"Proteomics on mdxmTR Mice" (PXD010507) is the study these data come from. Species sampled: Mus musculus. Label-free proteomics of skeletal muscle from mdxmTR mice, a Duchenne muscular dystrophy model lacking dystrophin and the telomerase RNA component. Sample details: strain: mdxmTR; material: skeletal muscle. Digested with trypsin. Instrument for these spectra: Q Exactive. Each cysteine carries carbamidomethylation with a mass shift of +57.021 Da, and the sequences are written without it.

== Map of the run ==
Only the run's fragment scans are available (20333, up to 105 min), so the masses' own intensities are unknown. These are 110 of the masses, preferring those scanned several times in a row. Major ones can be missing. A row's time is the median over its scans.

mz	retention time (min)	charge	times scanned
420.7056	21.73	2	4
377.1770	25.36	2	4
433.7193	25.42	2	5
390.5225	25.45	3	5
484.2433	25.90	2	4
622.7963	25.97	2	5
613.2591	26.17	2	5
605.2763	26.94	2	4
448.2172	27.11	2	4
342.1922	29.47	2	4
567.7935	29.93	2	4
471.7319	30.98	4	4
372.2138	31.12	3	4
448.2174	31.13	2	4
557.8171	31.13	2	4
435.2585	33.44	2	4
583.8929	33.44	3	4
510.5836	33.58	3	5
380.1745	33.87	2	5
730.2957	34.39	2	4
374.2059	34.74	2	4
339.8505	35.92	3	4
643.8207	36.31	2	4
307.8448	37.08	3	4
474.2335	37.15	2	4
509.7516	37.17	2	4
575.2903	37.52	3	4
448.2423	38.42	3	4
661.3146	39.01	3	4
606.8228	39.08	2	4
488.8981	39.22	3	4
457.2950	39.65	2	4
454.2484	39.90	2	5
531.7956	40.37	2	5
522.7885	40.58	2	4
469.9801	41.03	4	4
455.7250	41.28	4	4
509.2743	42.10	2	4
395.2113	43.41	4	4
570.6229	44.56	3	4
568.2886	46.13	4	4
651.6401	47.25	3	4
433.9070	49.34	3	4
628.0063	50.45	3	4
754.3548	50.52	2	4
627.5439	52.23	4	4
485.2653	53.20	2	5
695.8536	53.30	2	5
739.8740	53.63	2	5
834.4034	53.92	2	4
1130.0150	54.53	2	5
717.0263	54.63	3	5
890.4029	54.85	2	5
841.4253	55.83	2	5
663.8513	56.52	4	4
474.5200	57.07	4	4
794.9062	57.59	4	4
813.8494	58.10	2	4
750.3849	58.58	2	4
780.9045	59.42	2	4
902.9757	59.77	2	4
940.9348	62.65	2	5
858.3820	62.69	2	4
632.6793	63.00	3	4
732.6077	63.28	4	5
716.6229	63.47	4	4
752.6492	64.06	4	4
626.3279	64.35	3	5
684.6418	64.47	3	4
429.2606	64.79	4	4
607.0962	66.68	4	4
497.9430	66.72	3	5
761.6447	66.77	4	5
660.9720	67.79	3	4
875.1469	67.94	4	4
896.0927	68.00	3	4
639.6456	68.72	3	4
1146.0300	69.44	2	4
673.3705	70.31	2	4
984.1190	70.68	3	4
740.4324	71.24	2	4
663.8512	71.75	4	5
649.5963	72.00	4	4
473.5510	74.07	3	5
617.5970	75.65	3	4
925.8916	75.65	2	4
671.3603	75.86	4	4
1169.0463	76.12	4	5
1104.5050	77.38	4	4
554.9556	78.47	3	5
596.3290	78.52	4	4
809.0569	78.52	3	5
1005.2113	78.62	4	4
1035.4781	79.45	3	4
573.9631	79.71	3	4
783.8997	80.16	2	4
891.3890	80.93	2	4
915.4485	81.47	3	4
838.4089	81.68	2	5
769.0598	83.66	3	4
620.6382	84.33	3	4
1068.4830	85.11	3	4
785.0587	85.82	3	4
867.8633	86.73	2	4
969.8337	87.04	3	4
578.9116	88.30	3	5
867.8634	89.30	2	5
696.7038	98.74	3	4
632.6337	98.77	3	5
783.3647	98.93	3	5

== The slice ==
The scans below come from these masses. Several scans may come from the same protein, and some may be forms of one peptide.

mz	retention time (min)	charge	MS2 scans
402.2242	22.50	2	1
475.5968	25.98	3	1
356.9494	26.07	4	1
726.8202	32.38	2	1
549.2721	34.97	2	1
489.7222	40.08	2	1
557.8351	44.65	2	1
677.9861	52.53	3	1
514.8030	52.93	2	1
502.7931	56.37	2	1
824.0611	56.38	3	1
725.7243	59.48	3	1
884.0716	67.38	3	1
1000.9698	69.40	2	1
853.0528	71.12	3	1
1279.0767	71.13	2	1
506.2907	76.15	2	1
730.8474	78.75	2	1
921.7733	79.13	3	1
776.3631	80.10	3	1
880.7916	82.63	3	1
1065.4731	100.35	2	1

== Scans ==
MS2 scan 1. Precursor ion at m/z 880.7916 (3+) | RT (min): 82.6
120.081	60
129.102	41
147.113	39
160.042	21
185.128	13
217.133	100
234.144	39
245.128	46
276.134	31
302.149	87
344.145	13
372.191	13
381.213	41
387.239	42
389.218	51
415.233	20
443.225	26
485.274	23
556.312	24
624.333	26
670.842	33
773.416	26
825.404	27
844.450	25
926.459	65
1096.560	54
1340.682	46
Best match: QFLLAAEAIDDIPFGITSNSGVFSK
How sure: firm, 99%
Source protein: Protein disulfide-isomerase (P4hb, P09103)
Ions assigned: {"120.081": "imm F", "129.102": "y_1-H2O", "147.113": "y_1", "185.128": "internal LA", "217.133": "internal PF-CO", "234.144": "y_2", "245.128": "internal PF", "276.134": "b_2", "302.149": "internal PFG", "344.145": "internal IDD", "372.191": "b_3-NH3", "381.213": "y_3", "389.218": "b_3", "415.233": "internal IPFG", "485.274": "b_4-NH3", "556.312": "b_5-NH3", "624.333": "y_6", "670.842": "y_13^2", "773.416": "b_7", "825.404": "y_8", "844.450": "b_8", "926.459": "y_9", "1096.560": "y_11", "1340.682": "y_13"}

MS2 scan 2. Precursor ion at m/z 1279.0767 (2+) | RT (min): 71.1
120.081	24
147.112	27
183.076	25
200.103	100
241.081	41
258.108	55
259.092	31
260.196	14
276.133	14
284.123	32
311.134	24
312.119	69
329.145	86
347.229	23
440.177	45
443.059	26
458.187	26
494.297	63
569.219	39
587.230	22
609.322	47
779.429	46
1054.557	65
Best match: EEAQEIDCNDEAVFQAVDFSLK
How sure: good, 90%
Source protein: Kininogen-1 (Kng1, O08677)
Ions assigned: {"120.081": "imm F", "147.112": "y_1", "200.103": "internal AQ", "241.081": "b_2-H2O", "258.108": "internal QE", "259.092": "b_2", "260.196": "y_2", "276.133": "internal FQ", "311.134": "internal EAQ-H2O", "312.119": "b_3-H2O", "329.145": "internal EAQ", "347.229": "y_3", "440.177": "b_4-H2O", "458.187": "b_4", "494.297": "y_4", "569.219": "b_5-H2O", "587.230": "b_5", "609.322": "y_5", "779.429": "y_7", "1054.557": "y_9"}

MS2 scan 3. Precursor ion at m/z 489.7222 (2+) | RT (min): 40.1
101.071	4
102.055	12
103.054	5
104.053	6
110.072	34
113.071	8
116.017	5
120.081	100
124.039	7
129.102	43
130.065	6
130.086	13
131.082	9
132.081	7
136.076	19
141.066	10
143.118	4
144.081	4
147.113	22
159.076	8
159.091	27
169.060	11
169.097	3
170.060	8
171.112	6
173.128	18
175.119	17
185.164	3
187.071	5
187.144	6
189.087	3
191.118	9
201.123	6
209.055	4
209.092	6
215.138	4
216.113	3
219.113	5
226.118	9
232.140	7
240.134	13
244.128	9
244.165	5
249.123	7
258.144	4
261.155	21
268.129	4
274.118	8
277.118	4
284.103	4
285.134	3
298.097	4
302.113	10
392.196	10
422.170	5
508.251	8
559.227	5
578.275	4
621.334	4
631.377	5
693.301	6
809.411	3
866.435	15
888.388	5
Best match: EGVDWMNK
How sure: firm, 98%
Source protein: NADH dehydrogenase [ubiquinone] flavoprotein 1, mitochondrial (Ndufv1, Q91YT0)
Ions assigned: {"102.055": "a_1", "104.053": "imm M", "129.102": "y_1-H2O", "130.086": "y_1-NH3", "147.113": "y_1", "159.076": "a_2", "159.091": "imm W", "169.060": "b_2-H2O", "187.071": "b_2", "244.128": "y_2-NH3", "258.144": "a_3", "261.155": "y_2", "268.129": "b_3-H2O", "392.196": "y_3", "578.275": "y_4", "693.301": "y_5"}

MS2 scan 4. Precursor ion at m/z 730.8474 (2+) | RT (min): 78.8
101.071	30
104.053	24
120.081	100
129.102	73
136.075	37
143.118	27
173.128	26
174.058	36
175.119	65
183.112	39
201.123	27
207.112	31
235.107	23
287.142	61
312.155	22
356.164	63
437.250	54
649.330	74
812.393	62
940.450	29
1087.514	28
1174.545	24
Best match: [Acetyl]-MLSFQYPDVYR
How sure: firm, 99%
Source protein: Prolyl endopeptidase (Prep, Q9QUR6)
Ions assigned: {"101.071": "imm Q", "104.053": "imm M", "120.081": "imm F", "136.075": "imm Y", "173.128": "internal LS-CO", "174.058": "b_1", "175.119": "y_1", "183.112": "internal LS-H2O", "201.123": "internal LS", "207.112": "internal SF-CO", "235.107": "internal SF", "287.142": "b_2", "312.155": "internal PDV", "356.164": "b_3-H2O", "437.250": "y_3", "649.330": "y_5", "812.393": "y_6", "940.450": "y_7", "1087.514": "y_8", "1174.545": "y_9"}

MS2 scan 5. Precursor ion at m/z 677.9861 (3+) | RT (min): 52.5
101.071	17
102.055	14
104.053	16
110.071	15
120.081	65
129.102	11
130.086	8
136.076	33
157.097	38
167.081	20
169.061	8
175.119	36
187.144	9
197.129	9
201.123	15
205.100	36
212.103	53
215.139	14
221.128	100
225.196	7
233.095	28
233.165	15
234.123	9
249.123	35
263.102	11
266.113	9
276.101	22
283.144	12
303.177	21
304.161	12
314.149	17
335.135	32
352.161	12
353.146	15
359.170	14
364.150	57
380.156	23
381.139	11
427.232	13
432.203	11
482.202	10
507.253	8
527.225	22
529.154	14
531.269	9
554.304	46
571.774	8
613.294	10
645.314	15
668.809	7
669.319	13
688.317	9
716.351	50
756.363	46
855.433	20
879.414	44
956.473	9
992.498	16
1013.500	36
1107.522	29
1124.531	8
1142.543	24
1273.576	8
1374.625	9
Best match: EGPNFITMEGTVSDHIER
How sure: firm, 99%
Source protein: Phosphorylase b kinase regulatory subunit beta (Phkb, Q7TSH2)
Ions assigned: {"102.055": "a_1", "104.053": "imm M", "110.071": "imm H", "120.081": "imm F", "169.061": "b_2-H2O", "175.119": "y_1", "266.113": "b_3-H2O", "304.161": "y_2", "359.170": "internal PNF", "380.156": "b_4-H2O", "381.139": "b_4-NH3", "507.253": "y_9^2", "527.225": "b_5-H2O", "554.304": "y_4", "571.774": "y_10^2", "756.363": "y_6", "855.433": "y_7", "956.473": "y_8", "1013.500": "y_9", "1124.531": "y_10-H2O", "1142.543": "y_10", "1273.576": "y_11", "1374.625": "y_12"}

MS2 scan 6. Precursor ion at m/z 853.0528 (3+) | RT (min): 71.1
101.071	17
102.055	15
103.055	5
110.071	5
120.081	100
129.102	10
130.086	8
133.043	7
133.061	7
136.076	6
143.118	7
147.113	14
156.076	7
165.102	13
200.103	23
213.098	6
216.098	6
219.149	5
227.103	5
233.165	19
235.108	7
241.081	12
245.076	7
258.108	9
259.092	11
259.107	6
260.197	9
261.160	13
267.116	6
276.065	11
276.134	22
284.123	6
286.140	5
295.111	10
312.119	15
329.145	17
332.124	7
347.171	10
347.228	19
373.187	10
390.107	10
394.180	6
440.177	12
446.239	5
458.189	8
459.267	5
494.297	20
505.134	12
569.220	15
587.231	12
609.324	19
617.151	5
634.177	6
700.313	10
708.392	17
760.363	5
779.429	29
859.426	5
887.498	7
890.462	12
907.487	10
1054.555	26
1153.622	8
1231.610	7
The same neutral mass as scan 2, in a different charge state and at about the same time. Shared peaks include that scan's b_5, y_1, y_2, y_3, y_4, y_5, y_7 and y_9.
Best match: EEAQEIDCNDEAVFQAVDFSLK
How sure: firm, 99%
Source protein: Kininogen-1 (Kng1, O08677)
Ions assigned: {"101.071": "imm Q", "102.055": "a_1", "120.081": "imm F", "129.102": "y_1-H2O", "130.086": "y_1-NH3", "133.043": "imm C(cam)", "147.113": "y_1", "200.103": "internal AQ", "235.108": "internal FS", "241.081": "b_2-H2O", "245.076": "internal DE", "258.108": "internal QE", "259.092": "b_2", "260.197": "y_2", "276.065": "internal DC", "276.134": "internal FQ", "286.140": "internal AVD", "312.119": "b_3-H2O", "329.145": "internal EAQ", "347.171": "internal FQA", "347.228": "y_3", "390.107": "internal DCN", "440.177": "b_4-H2O", "446.239": "internal AVFQ", "458.189": "b_4", "494.297": "y_4", "505.134": "internal DCND", "569.220": "b_5-H2O", "587.231": "b_5", "609.324": "y_5", "700.313": "b_6", "708.392": "y_6", "779.429": "y_7", "890.462": "y_8-NH3", "907.487": "y_8", "1054.555": "y_9", "1153.622": "y_10"}

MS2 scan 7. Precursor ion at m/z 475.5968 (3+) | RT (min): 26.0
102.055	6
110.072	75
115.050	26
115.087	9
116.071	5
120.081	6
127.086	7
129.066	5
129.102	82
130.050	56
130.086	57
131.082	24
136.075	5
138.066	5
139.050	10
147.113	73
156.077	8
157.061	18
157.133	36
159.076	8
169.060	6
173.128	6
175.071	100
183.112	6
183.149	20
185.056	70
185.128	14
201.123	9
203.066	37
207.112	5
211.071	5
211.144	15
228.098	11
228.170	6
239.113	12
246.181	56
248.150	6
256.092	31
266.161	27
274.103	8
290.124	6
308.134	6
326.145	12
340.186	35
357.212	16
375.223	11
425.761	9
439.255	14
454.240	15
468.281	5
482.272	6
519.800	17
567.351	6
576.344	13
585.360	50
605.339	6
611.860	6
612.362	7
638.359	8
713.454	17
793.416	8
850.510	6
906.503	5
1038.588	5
Best match: DSALSTHKPIEVK
How sure: firm, 99%
Source protein: Isoform 2 of LIM domain-binding protein 3 (Ldb3, Q9JKS4-2) (or a close relative)
Ions assigned: {"102.055": "imm E", "110.072": "imm H", "129.102": "y_1-H2O", "130.086": "y_1-NH3", "131.082": "internal SA-CO", "147.113": "y_1", "157.133": "internal AL-CO", "159.076": "internal SA", "173.128": "internal LS-CO", "175.071": "a_2", "183.112": "internal LS-H2O", "183.149": "internal PI-CO", "185.056": "b_2-H2O", "185.128": "internal AL", "201.123": "internal LS", "203.066": "b_2", "211.144": "internal PI", "228.170": "y_2-H2O", "239.113": "internal TH", "246.181": "y_2", "256.092": "b_3-H2O", "266.161": "internal HK", "274.103": "b_3", "308.134": "internal STH-H2O", "326.145": "internal STH", "340.186": "internal PIE", "357.212": "y_3-H2O", "375.223": "y_3", "425.761": "y_7^2", "439.255": "internal PIEV", "454.240": "internal STHK", "468.281": "internal KPIE", "519.800": "y_9^2", "567.351": "y_5-H2O", "576.344": "y_10^2", "585.360": "y_5", "611.860": "y_11^2", "612.362": "y_11^2+i", "713.454": "y_6", "850.510": "y_7", "1038.588": "y_9"}

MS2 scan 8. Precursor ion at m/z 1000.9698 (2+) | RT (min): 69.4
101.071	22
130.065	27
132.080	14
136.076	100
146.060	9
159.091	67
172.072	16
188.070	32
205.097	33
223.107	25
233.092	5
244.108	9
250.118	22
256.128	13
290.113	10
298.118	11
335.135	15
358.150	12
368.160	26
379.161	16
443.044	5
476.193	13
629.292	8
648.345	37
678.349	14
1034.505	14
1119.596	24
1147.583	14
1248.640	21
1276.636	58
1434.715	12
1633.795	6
Best match: SYQLRPGTMIEWGNYW
How sure: good, 90%
Source protein: Protein NipSnap homolog 2 (Nipsnap2, O55126)
Ions assigned: {"101.071": "imm Q", "136.076": "imm Y", "159.091": "imm W", "172.072": "internal GN", "205.097": "y_1", "223.107": "a_2", "233.092": "b_2-H2O", "244.108": "internal WG", "256.128": "internal PGT", "335.135": "internal GNY", "358.150": "internal WGN", "368.160": "y_2", "379.161": "b_3", "629.292": "internal PGTMIE", "648.345": "b_5", "1034.505": "b_9", "1119.596": "a_10", "1147.583": "b_10", "1248.640": "a_11", "1276.636": "b_11"}

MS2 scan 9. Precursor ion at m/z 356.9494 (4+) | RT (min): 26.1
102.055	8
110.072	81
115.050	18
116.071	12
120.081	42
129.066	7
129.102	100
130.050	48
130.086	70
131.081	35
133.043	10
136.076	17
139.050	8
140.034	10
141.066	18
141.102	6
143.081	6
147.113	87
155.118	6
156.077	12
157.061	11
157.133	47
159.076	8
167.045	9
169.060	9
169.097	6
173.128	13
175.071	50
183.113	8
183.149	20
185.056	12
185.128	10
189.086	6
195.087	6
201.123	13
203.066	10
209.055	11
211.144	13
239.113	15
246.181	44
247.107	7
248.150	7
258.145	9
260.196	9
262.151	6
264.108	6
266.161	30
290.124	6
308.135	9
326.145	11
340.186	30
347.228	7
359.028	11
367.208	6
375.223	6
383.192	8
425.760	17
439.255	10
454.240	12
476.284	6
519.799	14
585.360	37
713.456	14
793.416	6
The same neutral mass as scan 7, in a different charge state and at about the same time. Recurring here: that scan's b_2, y_1, y_2, y_3, y_5, y_6, y_7^2 and y_9^2.
Best match: DSALSTHKPIEVK
How sure: firm, 99%
Source protein: Isoform 2 of LIM domain-binding protein 3 (Ldb3, Q9JKS4-2) (or a close relative)
Ions assigned: {"102.055": "imm E", "110.072": "imm H", "129.102": "y_1-H2O", "130.086": "y_1-NH3", "147.113": "y_1", "175.071": "a_2", "185.056": "b_2-H2O", "203.066": "b_2", "246.181": "y_2", "308.135": "internal STH-H2O", "326.145": "internal STH", "340.186": "internal PIE", "367.208": "internal THK", "375.223": "y_3", "425.760": "y_7^2", "439.255": "internal PIEV", "454.240": "internal STHK", "476.284": "y_8^2", "519.799": "y_9^2", "585.360": "y_5", "713.456": "y_6"}

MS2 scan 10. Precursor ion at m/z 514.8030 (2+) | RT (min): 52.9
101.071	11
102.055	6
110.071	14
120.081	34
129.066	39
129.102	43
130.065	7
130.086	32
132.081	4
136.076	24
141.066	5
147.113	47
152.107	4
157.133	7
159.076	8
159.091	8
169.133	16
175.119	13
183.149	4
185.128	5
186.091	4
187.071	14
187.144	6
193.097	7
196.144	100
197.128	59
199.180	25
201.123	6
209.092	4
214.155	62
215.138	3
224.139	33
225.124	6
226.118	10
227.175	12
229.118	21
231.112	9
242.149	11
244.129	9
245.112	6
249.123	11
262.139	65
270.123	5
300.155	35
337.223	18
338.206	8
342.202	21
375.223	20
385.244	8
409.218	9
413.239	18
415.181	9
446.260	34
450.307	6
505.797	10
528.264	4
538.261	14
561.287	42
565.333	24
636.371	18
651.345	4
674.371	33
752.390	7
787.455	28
Best match: QLLADLIDK
How sure: firm, 99%
Source protein: Plexin-A4 (Plxna4, Q80UG2)
Ions assigned: {"101.071": "a_1", "129.102": "y_1-H2O", "130.086": "y_1-NH3", "147.113": "y_1", "214.155": "a_2", "224.139": "b_2-H2O", "225.124": "b_2-NH3", "242.149": "b_2", "244.129": "y_2-H2O", "245.112": "y_2-NH3", "262.139": "y_2", "300.155": "internal LAD", "337.223": "b_3-H2O", "338.206": "b_3-NH3", "342.202": "internal DLI", "375.223": "y_3", "413.239": "internal LLAD", "505.797": "prec-H2O^2", "636.371": "b_6-H2O", "674.371": "y_6", "787.455": "y_7"}
Probable co-eluting peptide: EFTLEFSR [z=2] - y_1 175.119, y_3 409.218, y_4 538.261, y_5 651.345, y_6 752.390

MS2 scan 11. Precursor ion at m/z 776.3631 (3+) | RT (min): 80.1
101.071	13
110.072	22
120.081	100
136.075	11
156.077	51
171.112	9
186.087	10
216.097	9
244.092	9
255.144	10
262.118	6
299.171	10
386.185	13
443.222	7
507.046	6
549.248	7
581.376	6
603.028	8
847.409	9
Best match: QDSNEAVGGFFSQIGQLYMVH
How sure: good, 90%
Source protein: a variant or close relative of Protein NipSnap homolog 2 (Nipsnap2, O55126)
Ions assigned: {"101.071": "a_1", "110.072": "imm H", "120.081": "imm F", "136.075": "imm Y", "156.077": "y_1", "171.112": "internal AV", "186.087": "internal GQ", "216.097": "a_2", "244.092": "b_2", "255.144": "y_2", "262.118": "internal GGF", "299.171": "internal QIG", "386.185": "y_3", "549.248": "y_4", "847.409": "y_7"}

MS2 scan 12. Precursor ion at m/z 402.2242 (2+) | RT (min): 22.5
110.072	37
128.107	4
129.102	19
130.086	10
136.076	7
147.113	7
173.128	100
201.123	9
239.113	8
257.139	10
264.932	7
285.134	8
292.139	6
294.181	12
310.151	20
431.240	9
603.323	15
Best match: SLATHFK
How sure: good, 95%
Source protein: Proline rich 33 (Prr33, A0A571BD03)
Ions assigned: {"110.072": "imm H", "129.102": "y_1-H2O", "130.086": "y_1-NH3", "147.113": "y_1", "173.128": "a_2", "201.123": "b_2", "239.113": "internal TH", "257.139": "internal HF-CO", "285.134": "internal HF", "292.139": "internal ATH-H2O", "294.181": "y_2", "310.151": "internal ATH", "431.240": "y_3", "603.323": "y_5"}

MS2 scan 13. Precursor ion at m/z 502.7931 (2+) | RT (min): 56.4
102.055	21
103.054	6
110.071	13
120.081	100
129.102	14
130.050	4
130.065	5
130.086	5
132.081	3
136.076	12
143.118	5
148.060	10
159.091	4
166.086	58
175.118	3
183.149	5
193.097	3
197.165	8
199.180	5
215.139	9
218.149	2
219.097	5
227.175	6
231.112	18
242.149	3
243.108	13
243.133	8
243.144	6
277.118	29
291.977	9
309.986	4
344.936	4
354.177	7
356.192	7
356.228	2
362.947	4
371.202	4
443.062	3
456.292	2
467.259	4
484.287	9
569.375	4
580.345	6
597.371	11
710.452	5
Best match: KNQLLLEF
How sure: firm, 99%
Source protein: Protein NipSnap homolog 2 (Nipsnap2, O55126)
Ions assigned: {"102.055": "imm E", "120.081": "imm F", "166.086": "y_1", "199.180": "internal LL-CO", "215.139": "internal LE-CO", "227.175": "internal LL", "242.149": "internal QL", "243.108": "internal NQ", "243.133": "internal LE", "243.144": "b_2", "277.118": "y_2-H2O", "354.177": "b_3-NH3", "356.192": "internal NQL", "371.202": "b_3", "456.292": "a_4", "467.259": "b_4-NH3", "484.287": "b_4", "569.375": "a_5", "580.345": "b_5-NH3", "597.371": "b_5", "710.452": "b_6"}

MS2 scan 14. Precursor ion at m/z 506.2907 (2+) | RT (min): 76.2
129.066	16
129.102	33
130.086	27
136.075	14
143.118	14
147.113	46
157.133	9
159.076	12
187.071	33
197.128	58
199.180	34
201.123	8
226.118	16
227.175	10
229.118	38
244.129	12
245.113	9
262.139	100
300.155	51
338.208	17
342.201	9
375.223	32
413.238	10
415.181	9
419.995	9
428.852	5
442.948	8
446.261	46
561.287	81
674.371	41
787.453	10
Relative to scan 10, the neutral mass is about 17.02 Da lighter. Shared peaks include scan 10's y_1, y_2, y_3, y_6 and y_7.
Best match: [Gln->pyro-Glu]-QLLADLIDK
How sure: firm, 99%
Source protein: Plexin-A4 (Plxna4, Q80UG2)
Ions assigned: {"129.102": "y_1-H2O", "130.086": "y_1-NH3", "147.113": "y_1", "159.076": "internal AD-CO", "187.071": "internal AD", "197.128": "a_2", "199.180": "internal LL-CO", "201.123": "internal DL-CO", "227.175": "internal LL", "229.118": "internal DL", "244.129": "y_2-H2O", "245.113": "y_2-NH3", "262.139": "y_2", "300.155": "internal LAD", "338.208": "b_3", "342.201": "internal DLI", "375.223": "y_3", "413.238": "internal LLAD", "674.371": "y_6", "787.453": "y_7"}

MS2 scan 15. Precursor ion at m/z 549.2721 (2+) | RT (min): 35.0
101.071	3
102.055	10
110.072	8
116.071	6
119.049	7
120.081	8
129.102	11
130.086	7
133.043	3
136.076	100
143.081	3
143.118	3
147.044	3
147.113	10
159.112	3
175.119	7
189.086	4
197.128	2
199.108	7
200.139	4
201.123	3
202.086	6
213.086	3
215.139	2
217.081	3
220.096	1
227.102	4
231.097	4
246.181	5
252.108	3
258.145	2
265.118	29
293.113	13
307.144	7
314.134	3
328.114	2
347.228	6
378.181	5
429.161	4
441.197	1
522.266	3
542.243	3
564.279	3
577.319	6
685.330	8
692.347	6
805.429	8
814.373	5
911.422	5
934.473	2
Best match: YELDTETVK
How sure: firm, 99%
Source protein: Myocilin (Myoc, O70624)
Ions assigned: {"102.055": "imm E", "129.102": "y_1-H2O", "130.086": "y_1-NH3", "136.076": "imm Y", "147.113": "y_1", "189.086": "internal DT-CO", "201.123": "internal TV", "213.086": "internal TE-H2O", "217.081": "internal DT", "231.097": "internal TE", "246.181": "y_2", "265.118": "a_2", "293.113": "b_2", "347.228": "y_3", "577.319": "y_5", "692.347": "y_6", "805.429": "y_7", "934.473": "y_8"}

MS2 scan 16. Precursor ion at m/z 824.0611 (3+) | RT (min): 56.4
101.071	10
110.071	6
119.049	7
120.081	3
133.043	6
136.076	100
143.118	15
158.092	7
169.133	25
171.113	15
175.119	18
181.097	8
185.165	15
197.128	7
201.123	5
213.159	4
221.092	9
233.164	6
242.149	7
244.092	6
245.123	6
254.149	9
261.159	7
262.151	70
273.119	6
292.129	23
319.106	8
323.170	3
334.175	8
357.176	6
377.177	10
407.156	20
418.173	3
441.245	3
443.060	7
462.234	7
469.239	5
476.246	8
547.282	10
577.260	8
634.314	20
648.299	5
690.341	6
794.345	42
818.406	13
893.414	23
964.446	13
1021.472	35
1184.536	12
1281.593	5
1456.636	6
Best match: AVYQDLQPVGSGAYGAVCSAVDSR
How sure: firm, 99%
Source protein: Mitogen-activated protein kinase 12 (Mapk12, O08911)
Ions assigned: {"101.071": "imm Q", "133.043": "imm C(cam)", "136.076": "imm Y", "143.118": "a_2", "158.092": "y_1-NH3", "169.133": "internal PV-CO", "171.113": "b_2", "175.119": "y_1", "197.128": "internal PV", "221.092": "internal YG", "242.149": "internal LQ", "244.092": "internal QD", "245.123": "y_2-NH3", "254.149": "internal PVG", "262.151": "y_2", "273.119": "internal GSGA", "292.129": "internal YQ", "319.106": "internal CSA", "334.175": "b_3", "357.176": "internal QDL", "377.177": "y_3", "407.156": "internal YQD", "418.173": "internal AVCS", "462.234": "b_4", "469.239": "internal PVGSGA", "476.246": "y_4", "547.282": "y_5", "577.260": "b_5", "634.314": "y_6", "690.341": "b_6", "794.345": "y_7", "818.406": "b_7", "893.414": "y_8", "964.446": "y_9", "1021.472": "y_10", "1184.536": "y_11", "1456.636": "y_15"}

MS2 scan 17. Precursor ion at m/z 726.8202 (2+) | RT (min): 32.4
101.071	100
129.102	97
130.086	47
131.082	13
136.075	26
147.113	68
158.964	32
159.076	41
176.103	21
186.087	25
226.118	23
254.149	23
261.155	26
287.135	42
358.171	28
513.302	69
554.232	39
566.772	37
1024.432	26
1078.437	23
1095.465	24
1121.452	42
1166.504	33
Best match: TGQAAGFSYTDANK, carrying a sodium ion in place of a proton (+21.982 Da) at an undetermined site
How sure: good, 90%
Source protein: Cytochrome c, somatic (Cycs, P62897)
Ions assigned: {"101.071": "imm Q", "129.102": "y_1-H2O", "130.086": "y_1-NH3", "131.082": "a_2", "136.075": "imm Y", "147.113": "y_1", "159.076": "b_2", "186.087": "internal GQ", "261.155": "y_2", "287.135": "b_3", "358.171": "b_4", "1024.432": "y_9", "1078.437": "y_10-NH3", "1095.465": "y_10", "1121.452": "b_11", "1166.504": "y_11"}

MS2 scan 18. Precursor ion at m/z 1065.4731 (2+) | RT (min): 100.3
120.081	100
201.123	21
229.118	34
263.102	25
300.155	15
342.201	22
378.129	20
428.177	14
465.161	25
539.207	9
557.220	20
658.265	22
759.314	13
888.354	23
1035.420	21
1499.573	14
Best match: DPNTETTEFSDFDLLDALS
How sure: good, 90%
Source protein: Kininogen-1 (Kng1, O08677)
Ions assigned: {"120.081": "imm F", "201.123": "y_2-H2O", "229.118": "internal DL", "263.102": "internal DF", "300.155": "internal LDA", "342.201": "internal DLL", "378.129": "internal DFD", "428.177": "b_4", "465.161": "internal SDFD", "539.207": "b_5-H2O", "557.220": "b_5", "658.265": "b_6", "759.314": "b_7", "888.354": "b_8", "1035.420": "b_9", "1499.573": "b_13"}

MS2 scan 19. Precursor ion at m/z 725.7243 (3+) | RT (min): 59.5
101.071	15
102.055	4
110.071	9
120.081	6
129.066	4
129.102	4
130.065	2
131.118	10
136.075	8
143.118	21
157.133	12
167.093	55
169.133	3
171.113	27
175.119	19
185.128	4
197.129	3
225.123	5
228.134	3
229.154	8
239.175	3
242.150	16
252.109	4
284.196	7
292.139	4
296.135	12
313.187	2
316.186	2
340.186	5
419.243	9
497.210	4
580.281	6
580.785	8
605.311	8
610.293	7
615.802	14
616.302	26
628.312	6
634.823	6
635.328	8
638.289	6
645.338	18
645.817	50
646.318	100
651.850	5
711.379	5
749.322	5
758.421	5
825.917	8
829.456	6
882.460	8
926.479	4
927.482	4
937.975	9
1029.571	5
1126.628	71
Best match: AVLGLLGLPLLGDHCVDEQR
How sure: speculative, 35%
Runners-up: AAVRSAQRSGTSVGRPLAM[Oxidation]SR at M+1 (speculative, 5%)
Source protein: Tetratricopeptide repeat domain 6 (Ttc6, G3UYY4), if the peptide is right
Ions assigned (best match): {"101.071": "imm Q", "102.055": "imm E", "110.071": "imm H", "143.118": "a_2", "171.113": "b_2", "175.119": "y_1", "284.196": "b_3", "628.312": "y_5-H2O", "646.318": "y_5", "937.975": "y_17-NH3^2"}

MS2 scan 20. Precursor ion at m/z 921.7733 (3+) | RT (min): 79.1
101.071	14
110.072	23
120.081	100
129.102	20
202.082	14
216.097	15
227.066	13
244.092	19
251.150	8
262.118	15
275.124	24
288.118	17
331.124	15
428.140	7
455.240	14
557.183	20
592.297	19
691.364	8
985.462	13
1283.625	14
Relative to scan 11, this peptide measures about 436.23 Da heavier. The peaks in common include that scan's b_2. Moved by the same mass: that scan's y_1 to 592.297 (y_4 here), y_2 to 691.364 (y_5 here), y_4 to 985.462 (y_7 here), y_7 to 1283.625 (y_10 here).
Best match: QDSNEAVGGFFSQIGQLYMVHHLW
How sure: good, 90%
Source protein: a variant or close relative of Protein NipSnap homolog 2 (Nipsnap2, O55126)
Ions assigned: {"101.071": "a_1", "110.072": "imm H", "120.081": "imm F", "202.082": "internal SN", "216.097": "a_2", "227.066": "b_2-NH3", "244.092": "b_2", "251.150": "internal HL", "262.118": "internal GGF", "275.124": "internal HH", "331.124": "b_3", "428.140": "b_4-NH3", "455.240": "y_3", "557.183": "b_5-NH3", "592.297": "y_4", "691.364": "y_5", "985.462": "y_7", "1283.625": "y_10"}

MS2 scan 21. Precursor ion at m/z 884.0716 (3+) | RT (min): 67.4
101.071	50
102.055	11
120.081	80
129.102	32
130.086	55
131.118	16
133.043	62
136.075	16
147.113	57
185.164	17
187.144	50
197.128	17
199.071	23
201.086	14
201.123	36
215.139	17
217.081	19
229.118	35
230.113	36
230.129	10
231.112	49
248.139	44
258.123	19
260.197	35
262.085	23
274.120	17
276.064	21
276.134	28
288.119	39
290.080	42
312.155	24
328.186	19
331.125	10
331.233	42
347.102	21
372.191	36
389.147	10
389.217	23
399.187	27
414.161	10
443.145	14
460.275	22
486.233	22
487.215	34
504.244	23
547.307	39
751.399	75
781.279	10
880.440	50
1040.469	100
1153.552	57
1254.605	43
Best match: QFLDCSTTQSDLTLCEGFSEALK
How sure: firm, 99%
Source protein: Coiled-coil-helix-coiled-coil-helix domain containing 10 (Chchd10, Q7TNL9)
Ions assigned: {"101.071": "a_1", "102.055": "imm E", "120.081": "imm F", "129.102": "y_1-H2O", "130.086": "y_1-NH3", "133.043": "imm C(cam)", "147.113": "y_1", "187.144": "internal LT-CO", "197.128": "internal LT-H2O", "199.071": "internal SE-H2O", "201.086": "internal EA", "201.123": "internal LD-CO", "215.139": "internal LT", "217.081": "internal SE", "229.118": "internal LD", "230.113": "internal TQ", "248.139": "a_2", "258.123": "b_2-H2O", "260.197": "y_2", "262.085": "internal CE-CO", "274.120": "internal LC", "276.064": "internal DC", "276.134": "b_2", "288.119": "internal SEA", "290.080": "internal CE", "331.125": "internal QSD", "331.233": "y_3", "347.102": "internal CEG", "372.191": "b_3-NH3", "389.147": "internal LDC", "389.217": "b_3", "460.275": "y_4", "486.233": "b_4-H2O", "487.215": "b_4-NH3", "504.244": "b_4", "547.307": "y_5", "751.399": "y_7", "880.440": "y_8", "1040.469": "y_9", "1153.552": "y_10", "1254.605": "y_11"}

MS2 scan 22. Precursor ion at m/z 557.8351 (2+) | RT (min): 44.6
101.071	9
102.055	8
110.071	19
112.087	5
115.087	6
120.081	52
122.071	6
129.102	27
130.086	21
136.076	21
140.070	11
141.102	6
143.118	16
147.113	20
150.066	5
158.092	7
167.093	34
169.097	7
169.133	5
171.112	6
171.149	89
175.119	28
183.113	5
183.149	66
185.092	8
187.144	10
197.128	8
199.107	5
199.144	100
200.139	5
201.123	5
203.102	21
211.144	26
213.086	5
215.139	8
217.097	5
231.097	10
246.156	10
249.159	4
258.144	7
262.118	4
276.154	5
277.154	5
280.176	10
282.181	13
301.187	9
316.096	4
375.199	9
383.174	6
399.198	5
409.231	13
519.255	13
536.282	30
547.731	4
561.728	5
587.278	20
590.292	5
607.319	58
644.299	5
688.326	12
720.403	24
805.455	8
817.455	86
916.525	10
Best match: VVVPIAPTYR
How sure: firm, 99%
Source protein: Proline rich 33 (Prr33, A0A571BD03)
Ions assigned: {"112.087": "imm R-NH3", "136.076": "imm Y", "141.102": "internal AP-CO", "158.092": "y_1-NH3", "169.097": "internal AP", "169.133": "internal VP-CO", "171.112": "internal PT-CO", "171.149": "a_2", "175.119": "y_1", "183.149": "internal PI-CO", "197.128": "internal VP", "199.107": "internal PT", "199.144": "b_2", "211.144": "internal PI", "282.181": "internal PIA", "409.231": "y_7^2", "519.255": "y_4-NH3", "536.282": "y_4", "590.292": "y_5-NH3", "607.319": "y_5", "720.403": "y_6", "817.455": "y_7", "916.525": "y_8"}

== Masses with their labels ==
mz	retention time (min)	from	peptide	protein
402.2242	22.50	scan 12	SLATHFK	Prr33
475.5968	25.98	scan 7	DSALSTHKPIEVK	Ldb3 (or a close relative)
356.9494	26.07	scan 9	DSALSTHKPIEVK	Ldb3 (or a close relative)
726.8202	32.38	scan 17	TGQAAGFSYTDANK + a sodium ion in place of a proton (+21.982 Da) (site open)	Cycs
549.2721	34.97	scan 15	YELDTETVK	Myoc
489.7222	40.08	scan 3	EGVDWMNK	Ndufv1
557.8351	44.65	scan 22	VVVPIAPTYR	Prr33
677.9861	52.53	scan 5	EGPNFITMEGTVSDHIER	Phkb
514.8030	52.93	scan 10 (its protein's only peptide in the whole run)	QLLADLIDK	Plxna4 (rests on one peptide)
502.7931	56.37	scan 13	KNQLLLEF	Nipsnap2
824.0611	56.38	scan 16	AVYQDLQPVGSGAYGAVCSAVDSR	Mapk12
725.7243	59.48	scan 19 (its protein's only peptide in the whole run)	AVLGLLGLPLLGDHCVDEQR (only a guess)	Ttc6, if the peptide is right (rests on one peptide)
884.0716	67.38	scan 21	QFLDCSTTQSDLTLCEGFSEALK	Chchd10
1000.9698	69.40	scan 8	SYQLRPGTMIEWGNYW	Nipsnap2
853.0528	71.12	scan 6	EEAQEIDCNDEAVFQAVDFSLK	Kng1
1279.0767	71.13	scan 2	EEAQEIDCNDEAVFQAVDFSLK	Kng1
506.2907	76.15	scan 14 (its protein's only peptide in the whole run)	[Gln->pyro-Glu]-QLLADLIDK	Plxna4 (rests on one peptide)
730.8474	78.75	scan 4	[Acetyl]-MLSFQYPDVYR	Prep
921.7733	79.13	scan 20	QDSNEAVGGFFSQIGQLYMVHHLW	a variant or close relative of Nipsnap2
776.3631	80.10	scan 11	QDSNEAVGGFFSQIGQLYMVH	a variant or close relative of Nipsnap2
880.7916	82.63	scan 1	QFLLAAEAIDDIPFGITSNSGVFSK	P4hb
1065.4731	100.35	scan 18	DPNTETTEFSDFDLLDALS	Kng1

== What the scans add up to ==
- Scans 2, 6 and 18: 2 peptides of Kininogen-1 (Kng1, O08677). These scans cover residues 21-42 and 643-661 of its 661 residues.
- Scans 8, 11, 13 and 20: 4 peptides of Protein NipSnap homolog 2 (Nipsnap2, O55126) or of its close relatives.
- Scans 12 and 22: 2 peptides of Proline rich 33 (Prr33, A0A571BD03). These scans cover residues 122-128 and 241-250 of its 440 residues.